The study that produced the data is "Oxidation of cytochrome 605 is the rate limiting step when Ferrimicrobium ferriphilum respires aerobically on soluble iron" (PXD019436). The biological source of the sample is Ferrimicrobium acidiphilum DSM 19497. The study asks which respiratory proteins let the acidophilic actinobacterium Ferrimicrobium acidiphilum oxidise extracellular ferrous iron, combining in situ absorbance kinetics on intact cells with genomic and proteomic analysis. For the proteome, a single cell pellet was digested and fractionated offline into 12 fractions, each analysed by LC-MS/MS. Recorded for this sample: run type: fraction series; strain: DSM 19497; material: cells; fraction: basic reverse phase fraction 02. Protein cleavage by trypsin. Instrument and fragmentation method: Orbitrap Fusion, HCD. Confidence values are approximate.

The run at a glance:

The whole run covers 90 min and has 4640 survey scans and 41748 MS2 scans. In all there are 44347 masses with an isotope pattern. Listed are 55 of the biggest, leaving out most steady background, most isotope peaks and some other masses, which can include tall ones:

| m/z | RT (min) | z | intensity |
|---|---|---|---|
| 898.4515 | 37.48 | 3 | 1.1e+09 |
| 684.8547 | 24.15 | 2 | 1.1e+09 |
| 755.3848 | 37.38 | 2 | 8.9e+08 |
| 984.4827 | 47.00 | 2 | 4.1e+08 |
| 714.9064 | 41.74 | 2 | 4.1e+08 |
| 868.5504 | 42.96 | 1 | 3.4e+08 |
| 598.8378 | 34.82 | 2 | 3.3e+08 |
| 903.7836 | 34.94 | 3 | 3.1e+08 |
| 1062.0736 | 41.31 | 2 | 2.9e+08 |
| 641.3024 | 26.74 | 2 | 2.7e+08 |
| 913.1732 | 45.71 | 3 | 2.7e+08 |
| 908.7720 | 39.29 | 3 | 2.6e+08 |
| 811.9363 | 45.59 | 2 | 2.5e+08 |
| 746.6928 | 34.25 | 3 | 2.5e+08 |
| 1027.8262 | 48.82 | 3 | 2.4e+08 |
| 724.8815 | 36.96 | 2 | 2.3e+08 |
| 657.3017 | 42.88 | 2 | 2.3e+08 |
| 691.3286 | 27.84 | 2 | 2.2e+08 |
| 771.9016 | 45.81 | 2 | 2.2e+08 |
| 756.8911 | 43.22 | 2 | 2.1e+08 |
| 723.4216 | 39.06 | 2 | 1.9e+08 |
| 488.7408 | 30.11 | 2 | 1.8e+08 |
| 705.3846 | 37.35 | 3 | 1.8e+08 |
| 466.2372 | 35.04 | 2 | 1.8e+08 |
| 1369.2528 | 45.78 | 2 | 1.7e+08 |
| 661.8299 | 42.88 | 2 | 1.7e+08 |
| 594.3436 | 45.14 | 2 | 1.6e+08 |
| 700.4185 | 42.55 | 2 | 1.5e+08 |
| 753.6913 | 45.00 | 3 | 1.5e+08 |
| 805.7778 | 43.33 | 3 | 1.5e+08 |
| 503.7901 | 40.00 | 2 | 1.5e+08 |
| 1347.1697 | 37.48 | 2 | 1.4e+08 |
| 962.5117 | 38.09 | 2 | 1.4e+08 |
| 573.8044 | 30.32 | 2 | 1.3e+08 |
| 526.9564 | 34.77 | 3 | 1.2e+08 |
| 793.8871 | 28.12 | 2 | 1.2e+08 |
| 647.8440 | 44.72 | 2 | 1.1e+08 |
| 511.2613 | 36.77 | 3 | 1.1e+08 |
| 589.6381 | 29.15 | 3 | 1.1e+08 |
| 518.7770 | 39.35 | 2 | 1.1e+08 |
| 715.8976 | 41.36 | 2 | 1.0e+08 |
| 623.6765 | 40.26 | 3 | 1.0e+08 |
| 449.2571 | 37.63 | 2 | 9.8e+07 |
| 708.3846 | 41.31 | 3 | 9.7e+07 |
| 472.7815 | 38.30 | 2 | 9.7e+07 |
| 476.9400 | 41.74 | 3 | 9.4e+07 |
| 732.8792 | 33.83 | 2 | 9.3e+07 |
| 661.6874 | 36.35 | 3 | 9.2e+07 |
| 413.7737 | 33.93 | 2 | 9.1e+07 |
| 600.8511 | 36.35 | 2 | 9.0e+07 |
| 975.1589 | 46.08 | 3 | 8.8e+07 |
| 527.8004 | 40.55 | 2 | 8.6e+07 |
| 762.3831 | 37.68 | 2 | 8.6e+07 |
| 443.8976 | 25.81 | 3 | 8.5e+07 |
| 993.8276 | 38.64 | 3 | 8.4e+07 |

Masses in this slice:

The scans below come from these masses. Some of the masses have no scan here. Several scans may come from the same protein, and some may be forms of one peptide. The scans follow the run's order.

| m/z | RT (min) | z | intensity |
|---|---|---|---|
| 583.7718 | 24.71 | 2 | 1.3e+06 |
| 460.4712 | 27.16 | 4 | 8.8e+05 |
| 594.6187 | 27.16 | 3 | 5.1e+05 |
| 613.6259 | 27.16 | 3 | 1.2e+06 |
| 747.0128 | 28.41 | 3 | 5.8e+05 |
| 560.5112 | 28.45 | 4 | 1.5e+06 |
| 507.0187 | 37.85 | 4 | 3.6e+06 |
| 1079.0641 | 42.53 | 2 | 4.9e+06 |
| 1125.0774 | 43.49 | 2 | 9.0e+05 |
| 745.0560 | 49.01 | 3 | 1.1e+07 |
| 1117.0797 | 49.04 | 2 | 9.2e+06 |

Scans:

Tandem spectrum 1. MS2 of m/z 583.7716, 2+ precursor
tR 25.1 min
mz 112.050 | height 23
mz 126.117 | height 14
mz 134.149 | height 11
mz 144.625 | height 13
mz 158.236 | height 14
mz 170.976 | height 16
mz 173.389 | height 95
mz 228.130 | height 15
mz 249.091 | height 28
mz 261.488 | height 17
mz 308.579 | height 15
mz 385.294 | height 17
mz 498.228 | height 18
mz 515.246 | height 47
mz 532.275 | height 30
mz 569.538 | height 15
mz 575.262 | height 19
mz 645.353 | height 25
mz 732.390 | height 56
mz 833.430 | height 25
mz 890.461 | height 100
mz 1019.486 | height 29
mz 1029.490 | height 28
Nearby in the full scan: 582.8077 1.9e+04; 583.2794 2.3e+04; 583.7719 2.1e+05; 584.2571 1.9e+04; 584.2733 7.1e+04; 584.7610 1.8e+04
Call: M[Oxidation]EGTSIEEVR
Estimated probability: 99%
Source protein: Copper-sensing transcriptional repressor CsoR (csoR, A0A0D8FYY4)
Annotation: 249.091 is a2, 515.246 is y4-NH3, 532.275 is y4, 575.262 is p-NH3 2+, 645.353 is y5, 732.390 is y6, 833.430 is y7, 890.461 is y8, 1019.486 is y9

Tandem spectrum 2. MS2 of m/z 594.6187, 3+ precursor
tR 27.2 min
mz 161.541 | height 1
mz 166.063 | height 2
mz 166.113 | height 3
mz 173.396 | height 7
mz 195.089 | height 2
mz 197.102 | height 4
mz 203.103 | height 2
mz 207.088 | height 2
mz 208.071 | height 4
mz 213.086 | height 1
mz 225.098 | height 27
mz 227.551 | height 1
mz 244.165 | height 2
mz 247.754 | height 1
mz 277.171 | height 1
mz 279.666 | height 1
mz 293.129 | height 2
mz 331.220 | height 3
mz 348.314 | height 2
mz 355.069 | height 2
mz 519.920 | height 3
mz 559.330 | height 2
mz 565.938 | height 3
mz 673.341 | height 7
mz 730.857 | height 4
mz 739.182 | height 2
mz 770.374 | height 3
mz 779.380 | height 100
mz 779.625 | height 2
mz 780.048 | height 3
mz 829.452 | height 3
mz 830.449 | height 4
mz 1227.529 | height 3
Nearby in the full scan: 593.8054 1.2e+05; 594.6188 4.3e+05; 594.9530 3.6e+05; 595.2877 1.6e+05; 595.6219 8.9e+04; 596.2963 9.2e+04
Call: SHPDLTQEEADLDRR
Estimated probability: 80%
Competing matches: SHPDLTEQEADLDRR, probability 10%
These differ by one swap of neighbours.
Source protein: Copper-sensing transcriptional repressor CsoR (csoR, A0A0D8FYY4), if the peptide is right
Annotation (top candidate): 166.113 is y2 2+, 197.102 is a2, 207.088 is b2-H2O, 213.086 is internal PD, 225.098 is b2, 331.220 is y2, 519.920 is y13 3+, 559.330 is y4, 673.341 is y11 2+, 730.857 is y12 2+, 770.374 is y13-H2O 2+

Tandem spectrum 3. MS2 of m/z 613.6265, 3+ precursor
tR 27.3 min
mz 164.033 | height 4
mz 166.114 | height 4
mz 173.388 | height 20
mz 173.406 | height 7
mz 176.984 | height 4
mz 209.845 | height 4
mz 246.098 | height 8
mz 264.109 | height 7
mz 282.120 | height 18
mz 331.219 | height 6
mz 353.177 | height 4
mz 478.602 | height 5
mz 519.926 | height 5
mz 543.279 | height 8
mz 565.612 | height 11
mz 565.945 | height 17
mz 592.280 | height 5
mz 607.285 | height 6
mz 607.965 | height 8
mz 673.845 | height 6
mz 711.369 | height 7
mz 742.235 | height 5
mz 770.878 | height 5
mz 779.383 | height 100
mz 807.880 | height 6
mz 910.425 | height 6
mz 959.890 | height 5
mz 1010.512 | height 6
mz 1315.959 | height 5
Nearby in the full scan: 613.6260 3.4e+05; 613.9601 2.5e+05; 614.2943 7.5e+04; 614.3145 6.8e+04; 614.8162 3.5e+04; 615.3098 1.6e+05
Call: GSHPDLTQEEADLDRR
Estimated probability: 60%
Source protein: Copper-sensing transcriptional repressor CsoR (csoR, A0A0D8FYY4), if the peptide is right
Annotation: 166.114 is y2 2+, 264.109 is b3-H2O, 282.120 is b3, 331.219 is y2, 519.926 is y13 3+, 565.612 is y14 3+, 565.945 is y14 3+ 13C, 607.285 is b6, 770.878 is y13-NH3 2+, 779.383 is y13 2+

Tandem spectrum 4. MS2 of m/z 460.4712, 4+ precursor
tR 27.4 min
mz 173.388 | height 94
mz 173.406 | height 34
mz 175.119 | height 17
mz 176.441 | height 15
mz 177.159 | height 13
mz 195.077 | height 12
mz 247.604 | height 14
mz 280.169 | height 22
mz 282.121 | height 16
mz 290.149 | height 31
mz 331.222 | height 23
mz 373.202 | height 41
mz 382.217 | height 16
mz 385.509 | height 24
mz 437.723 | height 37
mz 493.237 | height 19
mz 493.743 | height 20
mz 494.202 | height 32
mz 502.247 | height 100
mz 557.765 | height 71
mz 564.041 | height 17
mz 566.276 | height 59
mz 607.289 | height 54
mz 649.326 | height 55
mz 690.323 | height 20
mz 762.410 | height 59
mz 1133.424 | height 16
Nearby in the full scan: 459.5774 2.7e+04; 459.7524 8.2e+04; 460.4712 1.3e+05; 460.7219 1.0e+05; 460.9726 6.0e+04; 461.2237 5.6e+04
Call: GSHPDLTQEEADLDRR
Estimated probability: 99%
Source protein: Copper-sensing transcriptional repressor CsoR (csoR, A0A0D8FYY4)
Annotation: 175.119 is y1, 247.604 is b5 2+, 280.169 is y4 2+, 282.121 is b3, 331.222 is y2, 373.202 is y6 2+, 437.723 is y7 2+, 493.237 is y8-H2O 2+, 493.743 is y8-H2O 2+ 13C, 494.202 is b5, 502.247 is y8 2+, 557.765 is y9-NH3 2+, 566.276 is y9 2+, 607.289 is b6, 690.323 is b7-H2O

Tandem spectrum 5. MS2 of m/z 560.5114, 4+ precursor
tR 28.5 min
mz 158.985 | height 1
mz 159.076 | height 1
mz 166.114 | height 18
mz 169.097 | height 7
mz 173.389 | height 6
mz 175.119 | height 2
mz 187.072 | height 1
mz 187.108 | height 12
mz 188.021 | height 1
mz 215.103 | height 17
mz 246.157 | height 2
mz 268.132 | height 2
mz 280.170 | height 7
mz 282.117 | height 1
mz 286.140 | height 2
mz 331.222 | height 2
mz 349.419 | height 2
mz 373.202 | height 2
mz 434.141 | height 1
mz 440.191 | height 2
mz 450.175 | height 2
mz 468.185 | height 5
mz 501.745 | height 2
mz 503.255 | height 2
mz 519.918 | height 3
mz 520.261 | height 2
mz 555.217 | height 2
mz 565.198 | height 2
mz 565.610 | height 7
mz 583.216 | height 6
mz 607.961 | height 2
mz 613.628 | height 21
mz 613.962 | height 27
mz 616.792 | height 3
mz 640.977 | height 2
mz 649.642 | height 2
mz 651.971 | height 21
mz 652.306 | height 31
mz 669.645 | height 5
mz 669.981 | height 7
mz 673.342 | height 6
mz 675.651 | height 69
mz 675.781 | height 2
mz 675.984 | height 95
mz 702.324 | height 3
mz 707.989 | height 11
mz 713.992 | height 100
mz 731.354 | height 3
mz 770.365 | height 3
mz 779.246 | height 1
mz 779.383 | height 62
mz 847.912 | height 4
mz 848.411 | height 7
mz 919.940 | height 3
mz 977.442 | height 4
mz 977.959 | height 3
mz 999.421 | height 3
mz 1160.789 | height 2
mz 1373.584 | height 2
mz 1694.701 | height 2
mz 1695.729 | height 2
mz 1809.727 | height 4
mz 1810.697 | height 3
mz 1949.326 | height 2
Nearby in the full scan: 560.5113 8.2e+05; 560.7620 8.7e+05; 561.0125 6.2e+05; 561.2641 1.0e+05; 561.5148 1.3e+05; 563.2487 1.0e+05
Against scan 4, the neutral mass is about 400.16 Da heavier. Shared peaks include scan 4's y1, y2, y4 2+ and y6 2+.
Call: VDADGSHPDLTQEEADLDRR
Estimated probability: 99%
Source protein: Copper-sensing transcriptional repressor CsoR (csoR, A0A0D8FYY4)
Annotation: 159.076 is internal DA-CO, 166.114 is y2 2+, 175.119 is y1, 187.072 is internal DA, 187.108 is a2, 215.103 is b2, 268.132 is b3-H2O, 280.170 is y4 2+, 286.140 is b3, 331.222 is y2, 373.202 is y6 2+, 519.918 is y13 3+, 565.610 is y14 3+, 613.628 is y16 3+, 613.962 is y16 3+ 13C, 651.971 is y17 3+, 652.306 is y17 3+ 13C, 673.342 is y11 2+, 675.651 is y18 3+, 675.984 is y18 3+ 13C, 713.992 is y19 3+, 779.383 is y13 2+, 847.912 is y14 2+, 848.411 is y14 2+ 13C, 919.940 is y16 2+

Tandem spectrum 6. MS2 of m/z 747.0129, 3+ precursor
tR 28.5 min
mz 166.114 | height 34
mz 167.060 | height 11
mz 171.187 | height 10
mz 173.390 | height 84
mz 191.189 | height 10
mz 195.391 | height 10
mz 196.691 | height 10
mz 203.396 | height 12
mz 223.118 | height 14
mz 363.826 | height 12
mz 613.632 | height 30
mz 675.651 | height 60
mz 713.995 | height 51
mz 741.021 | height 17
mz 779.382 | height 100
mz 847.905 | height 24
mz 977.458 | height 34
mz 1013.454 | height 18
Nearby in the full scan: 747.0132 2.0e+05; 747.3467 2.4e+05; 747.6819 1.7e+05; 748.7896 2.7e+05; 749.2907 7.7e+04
The same neutral mass as scan 5, in a different charge state and at about the same time. The peaks in common include scan 5's y2 2+, y13 2+, y14 2+ and y18 3+.
Call: VDADGSHPDLTQEEADLDRR
Estimated probability: 60%
Source protein: Copper-sensing transcriptional repressor CsoR (csoR, A0A0D8FYY4), if the peptide is right
Annotation: 166.114 is y2 2+, 675.651 is y18 3+, 741.021 is p-H2O 3+, 779.382 is y13 2+, 847.905 is y14 2+, 977.458 is y17 2+

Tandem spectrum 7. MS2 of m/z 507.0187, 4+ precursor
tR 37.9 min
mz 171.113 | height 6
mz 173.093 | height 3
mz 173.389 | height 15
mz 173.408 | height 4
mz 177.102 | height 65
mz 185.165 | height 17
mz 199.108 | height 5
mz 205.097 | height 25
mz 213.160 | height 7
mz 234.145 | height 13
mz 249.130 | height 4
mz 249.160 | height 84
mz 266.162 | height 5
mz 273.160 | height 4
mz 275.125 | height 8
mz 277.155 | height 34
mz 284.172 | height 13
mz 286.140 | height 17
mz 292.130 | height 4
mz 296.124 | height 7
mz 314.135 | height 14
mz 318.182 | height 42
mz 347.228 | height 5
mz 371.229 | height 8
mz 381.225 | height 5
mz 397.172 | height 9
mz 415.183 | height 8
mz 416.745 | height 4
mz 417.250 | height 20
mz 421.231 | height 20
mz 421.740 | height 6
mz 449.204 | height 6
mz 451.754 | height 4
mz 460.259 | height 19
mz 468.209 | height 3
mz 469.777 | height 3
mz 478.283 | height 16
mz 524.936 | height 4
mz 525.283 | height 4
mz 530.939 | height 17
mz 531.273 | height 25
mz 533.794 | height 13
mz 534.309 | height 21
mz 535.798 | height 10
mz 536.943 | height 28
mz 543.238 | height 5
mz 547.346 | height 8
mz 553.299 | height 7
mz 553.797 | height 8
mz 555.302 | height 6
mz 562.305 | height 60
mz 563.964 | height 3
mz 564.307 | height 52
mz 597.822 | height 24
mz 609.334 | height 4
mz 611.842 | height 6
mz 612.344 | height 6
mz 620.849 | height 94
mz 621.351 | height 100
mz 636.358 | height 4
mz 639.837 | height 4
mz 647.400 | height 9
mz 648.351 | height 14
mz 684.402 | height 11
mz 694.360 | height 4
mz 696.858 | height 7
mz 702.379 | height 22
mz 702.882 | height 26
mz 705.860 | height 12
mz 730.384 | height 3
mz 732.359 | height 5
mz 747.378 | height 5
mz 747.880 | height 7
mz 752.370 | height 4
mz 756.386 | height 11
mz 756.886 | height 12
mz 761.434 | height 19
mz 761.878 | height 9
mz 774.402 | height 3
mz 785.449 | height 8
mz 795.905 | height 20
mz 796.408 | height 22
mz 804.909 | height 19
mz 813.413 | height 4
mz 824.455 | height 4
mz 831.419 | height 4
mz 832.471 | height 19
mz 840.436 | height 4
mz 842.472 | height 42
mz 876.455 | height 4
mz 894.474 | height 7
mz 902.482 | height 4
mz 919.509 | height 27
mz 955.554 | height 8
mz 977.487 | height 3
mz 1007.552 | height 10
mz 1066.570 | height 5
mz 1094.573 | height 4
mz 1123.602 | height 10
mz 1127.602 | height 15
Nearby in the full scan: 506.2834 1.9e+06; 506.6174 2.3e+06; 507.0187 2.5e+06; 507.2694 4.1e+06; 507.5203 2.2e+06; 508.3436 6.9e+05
Call: GFIVPTDTAGFSANLIHHK
Estimated probability: 99%
Source protein: Acyl-CoA dehydrogenase (mmgC4, A0A0D8FS98)
Annotation: 171.113 is internal PT-CO, 173.093 is internal TA, 177.102 is a2, 185.165 is internal IV-CO, 199.108 is internal PT, 205.097 is b2, 213.160 is internal IV, 266.162 is y2-H2O, 275.125 is internal HH, 284.172 is y2, 292.130 is internal GFS, 296.124 is internal PTD-H2O, 314.135 is internal PTD, 318.182 is b3, 381.225 is y6 2+, 415.183 is internal PTDT, 416.745 is y7 2+, 417.250 is b4, 421.231 is y3, 460.259 is y8 2+, 525.283 is y9-NH3 2+, 533.794 is y9 2+, 534.309 is y4, 536.943 is y15 3+, 543.238 is internal PTDTAG, 553.299 is y10-H2O 2+, 553.797 is y10-NH3 2+, 562.305 is y10 2+, 597.822 is y11 2+, 639.837 is y12-NH3 2+, 647.400 is y5, 648.351 is y12 2+, 696.858 is y13-H2O 2+, 702.379 is a7, 705.860 is y13 2+, 730.384 is b7, 747.378 is y14-H2O 2+, 747.880 is y14-NH3 2+, 756.386 is y14 2+, 756.886 is y14 2+ 13C, 761.434 is y6, 795.905 is y15-H2O 2+, 796.408 is y15-NH3 2+, 804.909 is y15 2+, 813.413 is b8-H2O, 831.419 is b8, 832.471 is y7, 902.482 is y8-NH3, 919.509 is y8, 1066.570 is y9, 1123.602 is y10
Likely interfering peptide: LYLGDIGTHSLLSK, charge 3, m/z 506.28; its peaks: 234.145 is y2, 277.155 is b2, 347.228 is y3, 547.346 is y5, 684.402 is y6, 785.449 is y7, 842.472 is y8, 955.554 is y9, 1127.602 is y11

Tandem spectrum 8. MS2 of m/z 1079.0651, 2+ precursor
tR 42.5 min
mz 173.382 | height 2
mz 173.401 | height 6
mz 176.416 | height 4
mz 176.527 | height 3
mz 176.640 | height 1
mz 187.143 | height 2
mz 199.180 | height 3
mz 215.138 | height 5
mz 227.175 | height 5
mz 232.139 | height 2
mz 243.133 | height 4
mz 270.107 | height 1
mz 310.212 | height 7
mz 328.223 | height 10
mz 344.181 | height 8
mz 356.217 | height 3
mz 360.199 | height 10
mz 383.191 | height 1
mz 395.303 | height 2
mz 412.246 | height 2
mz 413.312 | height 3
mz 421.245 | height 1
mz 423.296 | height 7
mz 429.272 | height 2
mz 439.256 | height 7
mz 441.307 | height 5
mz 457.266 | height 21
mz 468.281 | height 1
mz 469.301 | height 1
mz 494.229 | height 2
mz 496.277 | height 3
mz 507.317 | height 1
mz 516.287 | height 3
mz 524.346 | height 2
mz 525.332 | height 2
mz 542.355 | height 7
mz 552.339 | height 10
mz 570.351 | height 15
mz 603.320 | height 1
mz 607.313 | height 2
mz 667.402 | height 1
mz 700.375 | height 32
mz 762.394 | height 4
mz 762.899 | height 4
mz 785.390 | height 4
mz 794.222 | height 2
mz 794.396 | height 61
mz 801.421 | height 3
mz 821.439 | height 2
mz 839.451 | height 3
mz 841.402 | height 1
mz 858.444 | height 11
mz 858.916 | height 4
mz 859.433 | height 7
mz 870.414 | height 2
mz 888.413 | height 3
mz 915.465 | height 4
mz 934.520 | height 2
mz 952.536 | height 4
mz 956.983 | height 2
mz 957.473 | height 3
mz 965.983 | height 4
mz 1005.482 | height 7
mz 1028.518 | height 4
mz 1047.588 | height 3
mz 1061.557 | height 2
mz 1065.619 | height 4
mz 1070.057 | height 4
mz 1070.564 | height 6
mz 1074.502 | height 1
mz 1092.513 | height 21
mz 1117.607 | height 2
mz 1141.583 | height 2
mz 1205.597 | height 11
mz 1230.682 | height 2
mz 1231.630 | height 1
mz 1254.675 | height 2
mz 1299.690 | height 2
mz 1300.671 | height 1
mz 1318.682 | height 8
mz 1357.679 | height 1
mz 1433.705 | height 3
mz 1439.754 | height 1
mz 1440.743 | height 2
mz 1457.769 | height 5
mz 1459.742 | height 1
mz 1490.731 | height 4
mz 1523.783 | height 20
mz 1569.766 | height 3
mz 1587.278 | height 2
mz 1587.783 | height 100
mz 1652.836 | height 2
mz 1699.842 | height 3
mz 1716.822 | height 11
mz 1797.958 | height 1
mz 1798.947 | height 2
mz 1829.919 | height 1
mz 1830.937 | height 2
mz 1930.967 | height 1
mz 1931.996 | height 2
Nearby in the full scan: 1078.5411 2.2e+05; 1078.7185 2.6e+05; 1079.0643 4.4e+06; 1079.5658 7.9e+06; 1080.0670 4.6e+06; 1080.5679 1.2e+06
Call: ILTLEPGDLLSM[Oxidation]GTPSGVGAGR
Estimated probability: 99%
Source protein: Ureidoglycolate lyase (FEAC_00460, A0A0D8FY25)
Annotation: 187.143 is internal LT-CO, 199.180 is a2, 215.138 is internal LT, 227.175 is b2, 232.139 is y2, 243.133 is internal LE, 270.107 is internal PGD, 310.212 is b3-H2O, 328.223 is b3, 344.181 is internal TLE, 360.199 is y4, 383.191 is internal PGDL, 413.312 is a4, 423.296 is b4-H2O, 441.307 is b4, 457.266 is internal LTLE, 496.277 is internal PGDLL, 516.287 is y6, 542.355 is a5, 552.339 is b5-H2O, 570.351 is b5, 603.320 is y7, 667.402 is b6, 700.375 is y8, 762.394 is y17-CH4SO 2+, 762.899 is y17-CH4SO 2+ 13C, 785.390 is y17-H2O 2+, 794.396 is y17 2+, 801.421 is y9, 821.439 is b8-H2O, 839.451 is b8, 858.444 is y10, 858.916 is y18 2+, 915.465 is y19 2+, 934.520 is b9-H2O, 952.536 is b9, 956.983 is y20-H2O 2+, 957.473 is y20-NH3 2+, 965.983 is y20 2+, 1005.482 is y11, 1028.518 is y12-CH4SO, 1065.619 is b10, 1070.057 is p-H2O 2+, 1070.564 is p-NH3 2+, 1074.502 is y12-H2O, 1092.513 is y12, 1205.597 is y13, 1254.675 is y14-CH4SO, 1299.690 is b12, 1300.671 is y14-H2O, 1318.682 is y14, 1433.705 is y15, 1439.754 is b14-H2O, 1457.769 is b14, 1490.731 is y16, 1523.783 is y17-CH4SO, 1569.766 is y17-H2O, 1587.783 is y17, 1652.836 is y18-CH4SO, 1716.822 is y18, 1829.919 is y19, 1830.937 is y19 13C, 1930.967 is y20

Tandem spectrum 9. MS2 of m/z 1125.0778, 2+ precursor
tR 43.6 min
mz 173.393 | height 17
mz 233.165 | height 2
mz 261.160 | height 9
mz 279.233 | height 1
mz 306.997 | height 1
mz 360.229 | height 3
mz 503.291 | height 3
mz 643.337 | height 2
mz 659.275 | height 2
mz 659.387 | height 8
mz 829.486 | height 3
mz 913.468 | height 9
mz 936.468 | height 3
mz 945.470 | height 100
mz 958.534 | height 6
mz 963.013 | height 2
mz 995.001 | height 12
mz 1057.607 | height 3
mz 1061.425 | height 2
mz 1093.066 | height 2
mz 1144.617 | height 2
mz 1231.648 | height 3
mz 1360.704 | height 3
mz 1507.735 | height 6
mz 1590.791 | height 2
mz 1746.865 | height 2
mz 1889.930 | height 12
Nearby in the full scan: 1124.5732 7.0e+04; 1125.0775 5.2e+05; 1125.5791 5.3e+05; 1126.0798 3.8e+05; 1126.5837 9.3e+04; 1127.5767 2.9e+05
Call: FLVPGEVM[Oxidation]ESSVEGIGVLTNR
Estimated probability: 99%
Source protein: Ureidoglycolate lyase (FEAC_00460, A0A0D8FY25)
Annotation: 233.165 is a2, 261.160 is b2, 360.229 is b3, 503.291 is y4, 643.337 is b6, 659.275 is internal PGEVM[Oxidation]E, 659.387 is y6, 829.486 is y8, 913.468 is y18-CH4SO 2+, 936.468 is y18-H2O 2+, 945.470 is y18 2+, 958.534 is y9, 995.001 is y19 2+, 1057.607 is y10, 1144.617 is y11, 1231.648 is y12, 1360.704 is y13, 1507.735 is y14, 1590.791 is b15, 1746.865 is b17, 1889.930 is y18

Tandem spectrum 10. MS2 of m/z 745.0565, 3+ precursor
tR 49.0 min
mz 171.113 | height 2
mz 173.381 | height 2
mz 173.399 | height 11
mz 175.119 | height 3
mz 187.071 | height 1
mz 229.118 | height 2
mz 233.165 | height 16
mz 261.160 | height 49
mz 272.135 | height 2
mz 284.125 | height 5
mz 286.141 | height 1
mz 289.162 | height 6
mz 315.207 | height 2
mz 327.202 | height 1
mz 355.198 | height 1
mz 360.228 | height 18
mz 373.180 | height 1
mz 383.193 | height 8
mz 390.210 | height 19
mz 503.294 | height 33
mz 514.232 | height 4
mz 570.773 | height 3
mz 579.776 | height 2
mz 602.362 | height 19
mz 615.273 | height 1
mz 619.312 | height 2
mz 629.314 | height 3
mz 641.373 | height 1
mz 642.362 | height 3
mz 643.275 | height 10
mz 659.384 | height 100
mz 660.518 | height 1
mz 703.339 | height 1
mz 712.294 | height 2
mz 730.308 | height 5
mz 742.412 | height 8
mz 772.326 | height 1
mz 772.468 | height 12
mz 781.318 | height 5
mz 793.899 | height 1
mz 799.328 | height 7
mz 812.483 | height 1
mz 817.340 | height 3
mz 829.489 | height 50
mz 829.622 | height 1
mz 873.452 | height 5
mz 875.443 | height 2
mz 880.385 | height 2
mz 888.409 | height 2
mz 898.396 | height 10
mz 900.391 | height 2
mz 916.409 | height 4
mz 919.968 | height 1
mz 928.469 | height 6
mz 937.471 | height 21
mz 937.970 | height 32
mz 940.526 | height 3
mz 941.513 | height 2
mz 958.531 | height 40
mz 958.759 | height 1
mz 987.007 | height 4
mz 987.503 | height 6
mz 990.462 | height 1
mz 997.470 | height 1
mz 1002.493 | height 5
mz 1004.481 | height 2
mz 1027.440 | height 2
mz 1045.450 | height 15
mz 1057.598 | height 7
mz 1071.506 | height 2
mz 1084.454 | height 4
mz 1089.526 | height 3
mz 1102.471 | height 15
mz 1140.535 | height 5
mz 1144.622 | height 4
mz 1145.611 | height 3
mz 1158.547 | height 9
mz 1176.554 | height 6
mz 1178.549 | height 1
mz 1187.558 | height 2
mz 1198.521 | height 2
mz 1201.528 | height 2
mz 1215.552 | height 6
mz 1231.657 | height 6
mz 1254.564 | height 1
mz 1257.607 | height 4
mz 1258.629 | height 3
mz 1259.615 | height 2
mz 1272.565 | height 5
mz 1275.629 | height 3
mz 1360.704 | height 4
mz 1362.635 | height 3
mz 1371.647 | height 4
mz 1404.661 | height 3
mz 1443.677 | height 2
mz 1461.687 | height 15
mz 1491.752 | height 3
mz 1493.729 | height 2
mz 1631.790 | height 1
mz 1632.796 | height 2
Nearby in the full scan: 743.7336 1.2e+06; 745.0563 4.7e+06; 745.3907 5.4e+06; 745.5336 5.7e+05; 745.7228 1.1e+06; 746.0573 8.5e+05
Against scan 9, this peptide measures about 15.99 Da lighter. Shared peaks include that scan's y4, y6, y8, y9, y10, y11, y12 and y13. Shifted by that mass, divided by the ion's charge: that scan's y14 to 1491.752, y18 2+ to 937.471, y19 2+ to 987.007.
Call: FLVPGEVMESSVEGIGVLTNR
Estimated probability: 99%
Source protein: Ureidoglycolate lyase (FEAC_00460, A0A0D8FY25)
Annotation: 171.113 is internal GI, 175.119 is y1, 187.071 is internal GE, 229.118 is internal EV, 233.165 is a2, 261.160 is b2, 272.135 is y2-NH3, 284.125 is internal PGE, 286.141 is internal GEV, 289.162 is y2, 327.202 is internal GIGV, 360.228 is b3, 373.180 is y3-NH3, 383.193 is internal VPGE, 390.210 is y3, 503.294 is y4, 514.232 is internal PGEVM, 602.362 is y5, 641.373 is y6-H2O, 642.362 is y6-NH3, 643.275 is internal PGEVME, 659.384 is y6, 742.412 is b7, 772.468 is y7, 829.489 is y8, 873.452 is b8, 928.469 is y18-H2O 2+, 937.471 is y18 2+, 937.970 is y18 2+ 13C, 940.526 is y9-H2O, 941.513 is y9-NH3, 958.531 is y9, 987.007 is y19 2+, 987.503 is y19 2+ 13C, 1002.493 is b9, 1057.598 is y10, 1089.526 is b10, 1144.622 is y11, 1158.547 is b11-H2O, 1176.554 is b11, 1231.657 is y12, 1257.607 is b12-H2O, 1275.629 is b12, 1360.704 is y13, 1404.661 is b13, 1443.677 is b14-H2O, 1461.687 is b14, 1491.752 is y14, 1631.790 is b16, 1632.796 is b16 13C

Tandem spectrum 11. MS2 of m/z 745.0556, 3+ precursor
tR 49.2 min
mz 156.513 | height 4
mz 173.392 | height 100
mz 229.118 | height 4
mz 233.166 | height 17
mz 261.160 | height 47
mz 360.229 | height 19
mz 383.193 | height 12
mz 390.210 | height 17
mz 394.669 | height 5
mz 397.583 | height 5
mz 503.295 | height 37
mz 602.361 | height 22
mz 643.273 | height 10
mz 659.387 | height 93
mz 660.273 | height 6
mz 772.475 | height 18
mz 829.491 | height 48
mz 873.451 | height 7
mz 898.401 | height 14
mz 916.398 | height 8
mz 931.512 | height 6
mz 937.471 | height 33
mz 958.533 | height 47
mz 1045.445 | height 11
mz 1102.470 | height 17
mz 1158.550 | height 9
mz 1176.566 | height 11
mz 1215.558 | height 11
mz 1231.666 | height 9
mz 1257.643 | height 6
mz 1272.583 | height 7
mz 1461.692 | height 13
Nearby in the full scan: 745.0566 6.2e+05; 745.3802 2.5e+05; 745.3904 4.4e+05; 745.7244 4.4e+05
The same precursor as scan 10 and at about the same time. Recurring here: scan 10's y4, y5, y6, y7, y8, y9, y12 and y18 2+.
Call: FLVPGEVMESSVEGIGVLTNR
Estimated probability: 99%
Source protein: Ureidoglycolate lyase (FEAC_00460, A0A0D8FY25)
Annotation: 229.118 is internal EV, 233.166 is a2, 261.160 is b2, 360.229 is b3, 383.193 is internal VPGE, 390.210 is y3, 503.295 is y4, 602.361 is y5, 643.273 is internal PGEVME, 659.387 is y6, 772.475 is y7, 829.491 is y8, 873.451 is b8, 937.471 is y18 2+, 958.533 is y9, 1158.550 is b11-H2O, 1176.566 is b11, 1231.666 is y12, 1461.692 is b14

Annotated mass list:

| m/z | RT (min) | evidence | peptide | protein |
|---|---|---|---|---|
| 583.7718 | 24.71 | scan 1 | M[Oxidation]EGTSIEEVR | csoR |
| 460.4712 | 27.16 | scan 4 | GSHPDLTQEEADLDRR | csoR |
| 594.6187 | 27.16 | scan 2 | SHPDLTQEEADLDRR (uncertain) | csoR, if the peptide is right |
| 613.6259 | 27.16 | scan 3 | GSHPDLTQEEADLDRR (uncertain) | csoR, if the peptide is right |
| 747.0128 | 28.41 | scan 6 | VDADGSHPDLTQEEADLDRR (uncertain) | csoR, if the peptide is right |
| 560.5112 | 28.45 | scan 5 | VDADGSHPDLTQEEADLDRR | csoR |
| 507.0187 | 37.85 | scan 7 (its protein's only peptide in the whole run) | GFIVPTDTAGFSANLIHHK | mmgC4 (rests on one peptide) |
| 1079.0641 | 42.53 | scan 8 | ILTLEPGDLLSM[Oxidation]GTPSGVGAGR | Ureidoglycolate lyase (A0A0D8FY25) |
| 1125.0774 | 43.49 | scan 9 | FLVPGEVM[Oxidation]ESSVEGIGVLTNR | Ureidoglycolate lyase (A0A0D8FY25) |
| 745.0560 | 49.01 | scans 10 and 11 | FLVPGEVMESSVEGIGVLTNR | Ureidoglycolate lyase (A0A0D8FY25) |
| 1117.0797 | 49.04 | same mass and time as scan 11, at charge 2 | FLVPGEVMESSVEGIGVLTNR | Ureidoglycolate lyase (A0A0D8FY25) |

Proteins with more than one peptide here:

- Scans 1, 4 and 5: 3 peptides of Copper-sensing transcriptional repressor CsoR (csoR, A0A0D8FYY4). These scans cover residues 16-35 and 94-103 of its 110 residues. Scans 2, 3 and 6 may belong here too.
- Scans 8, 9, 10 and 11: 2 peptides of Ureidoglycolate lyase (FEAC_00460, A0A0D8FY25). These scans cover residues 226-247 and 252-272 of its 281 residues.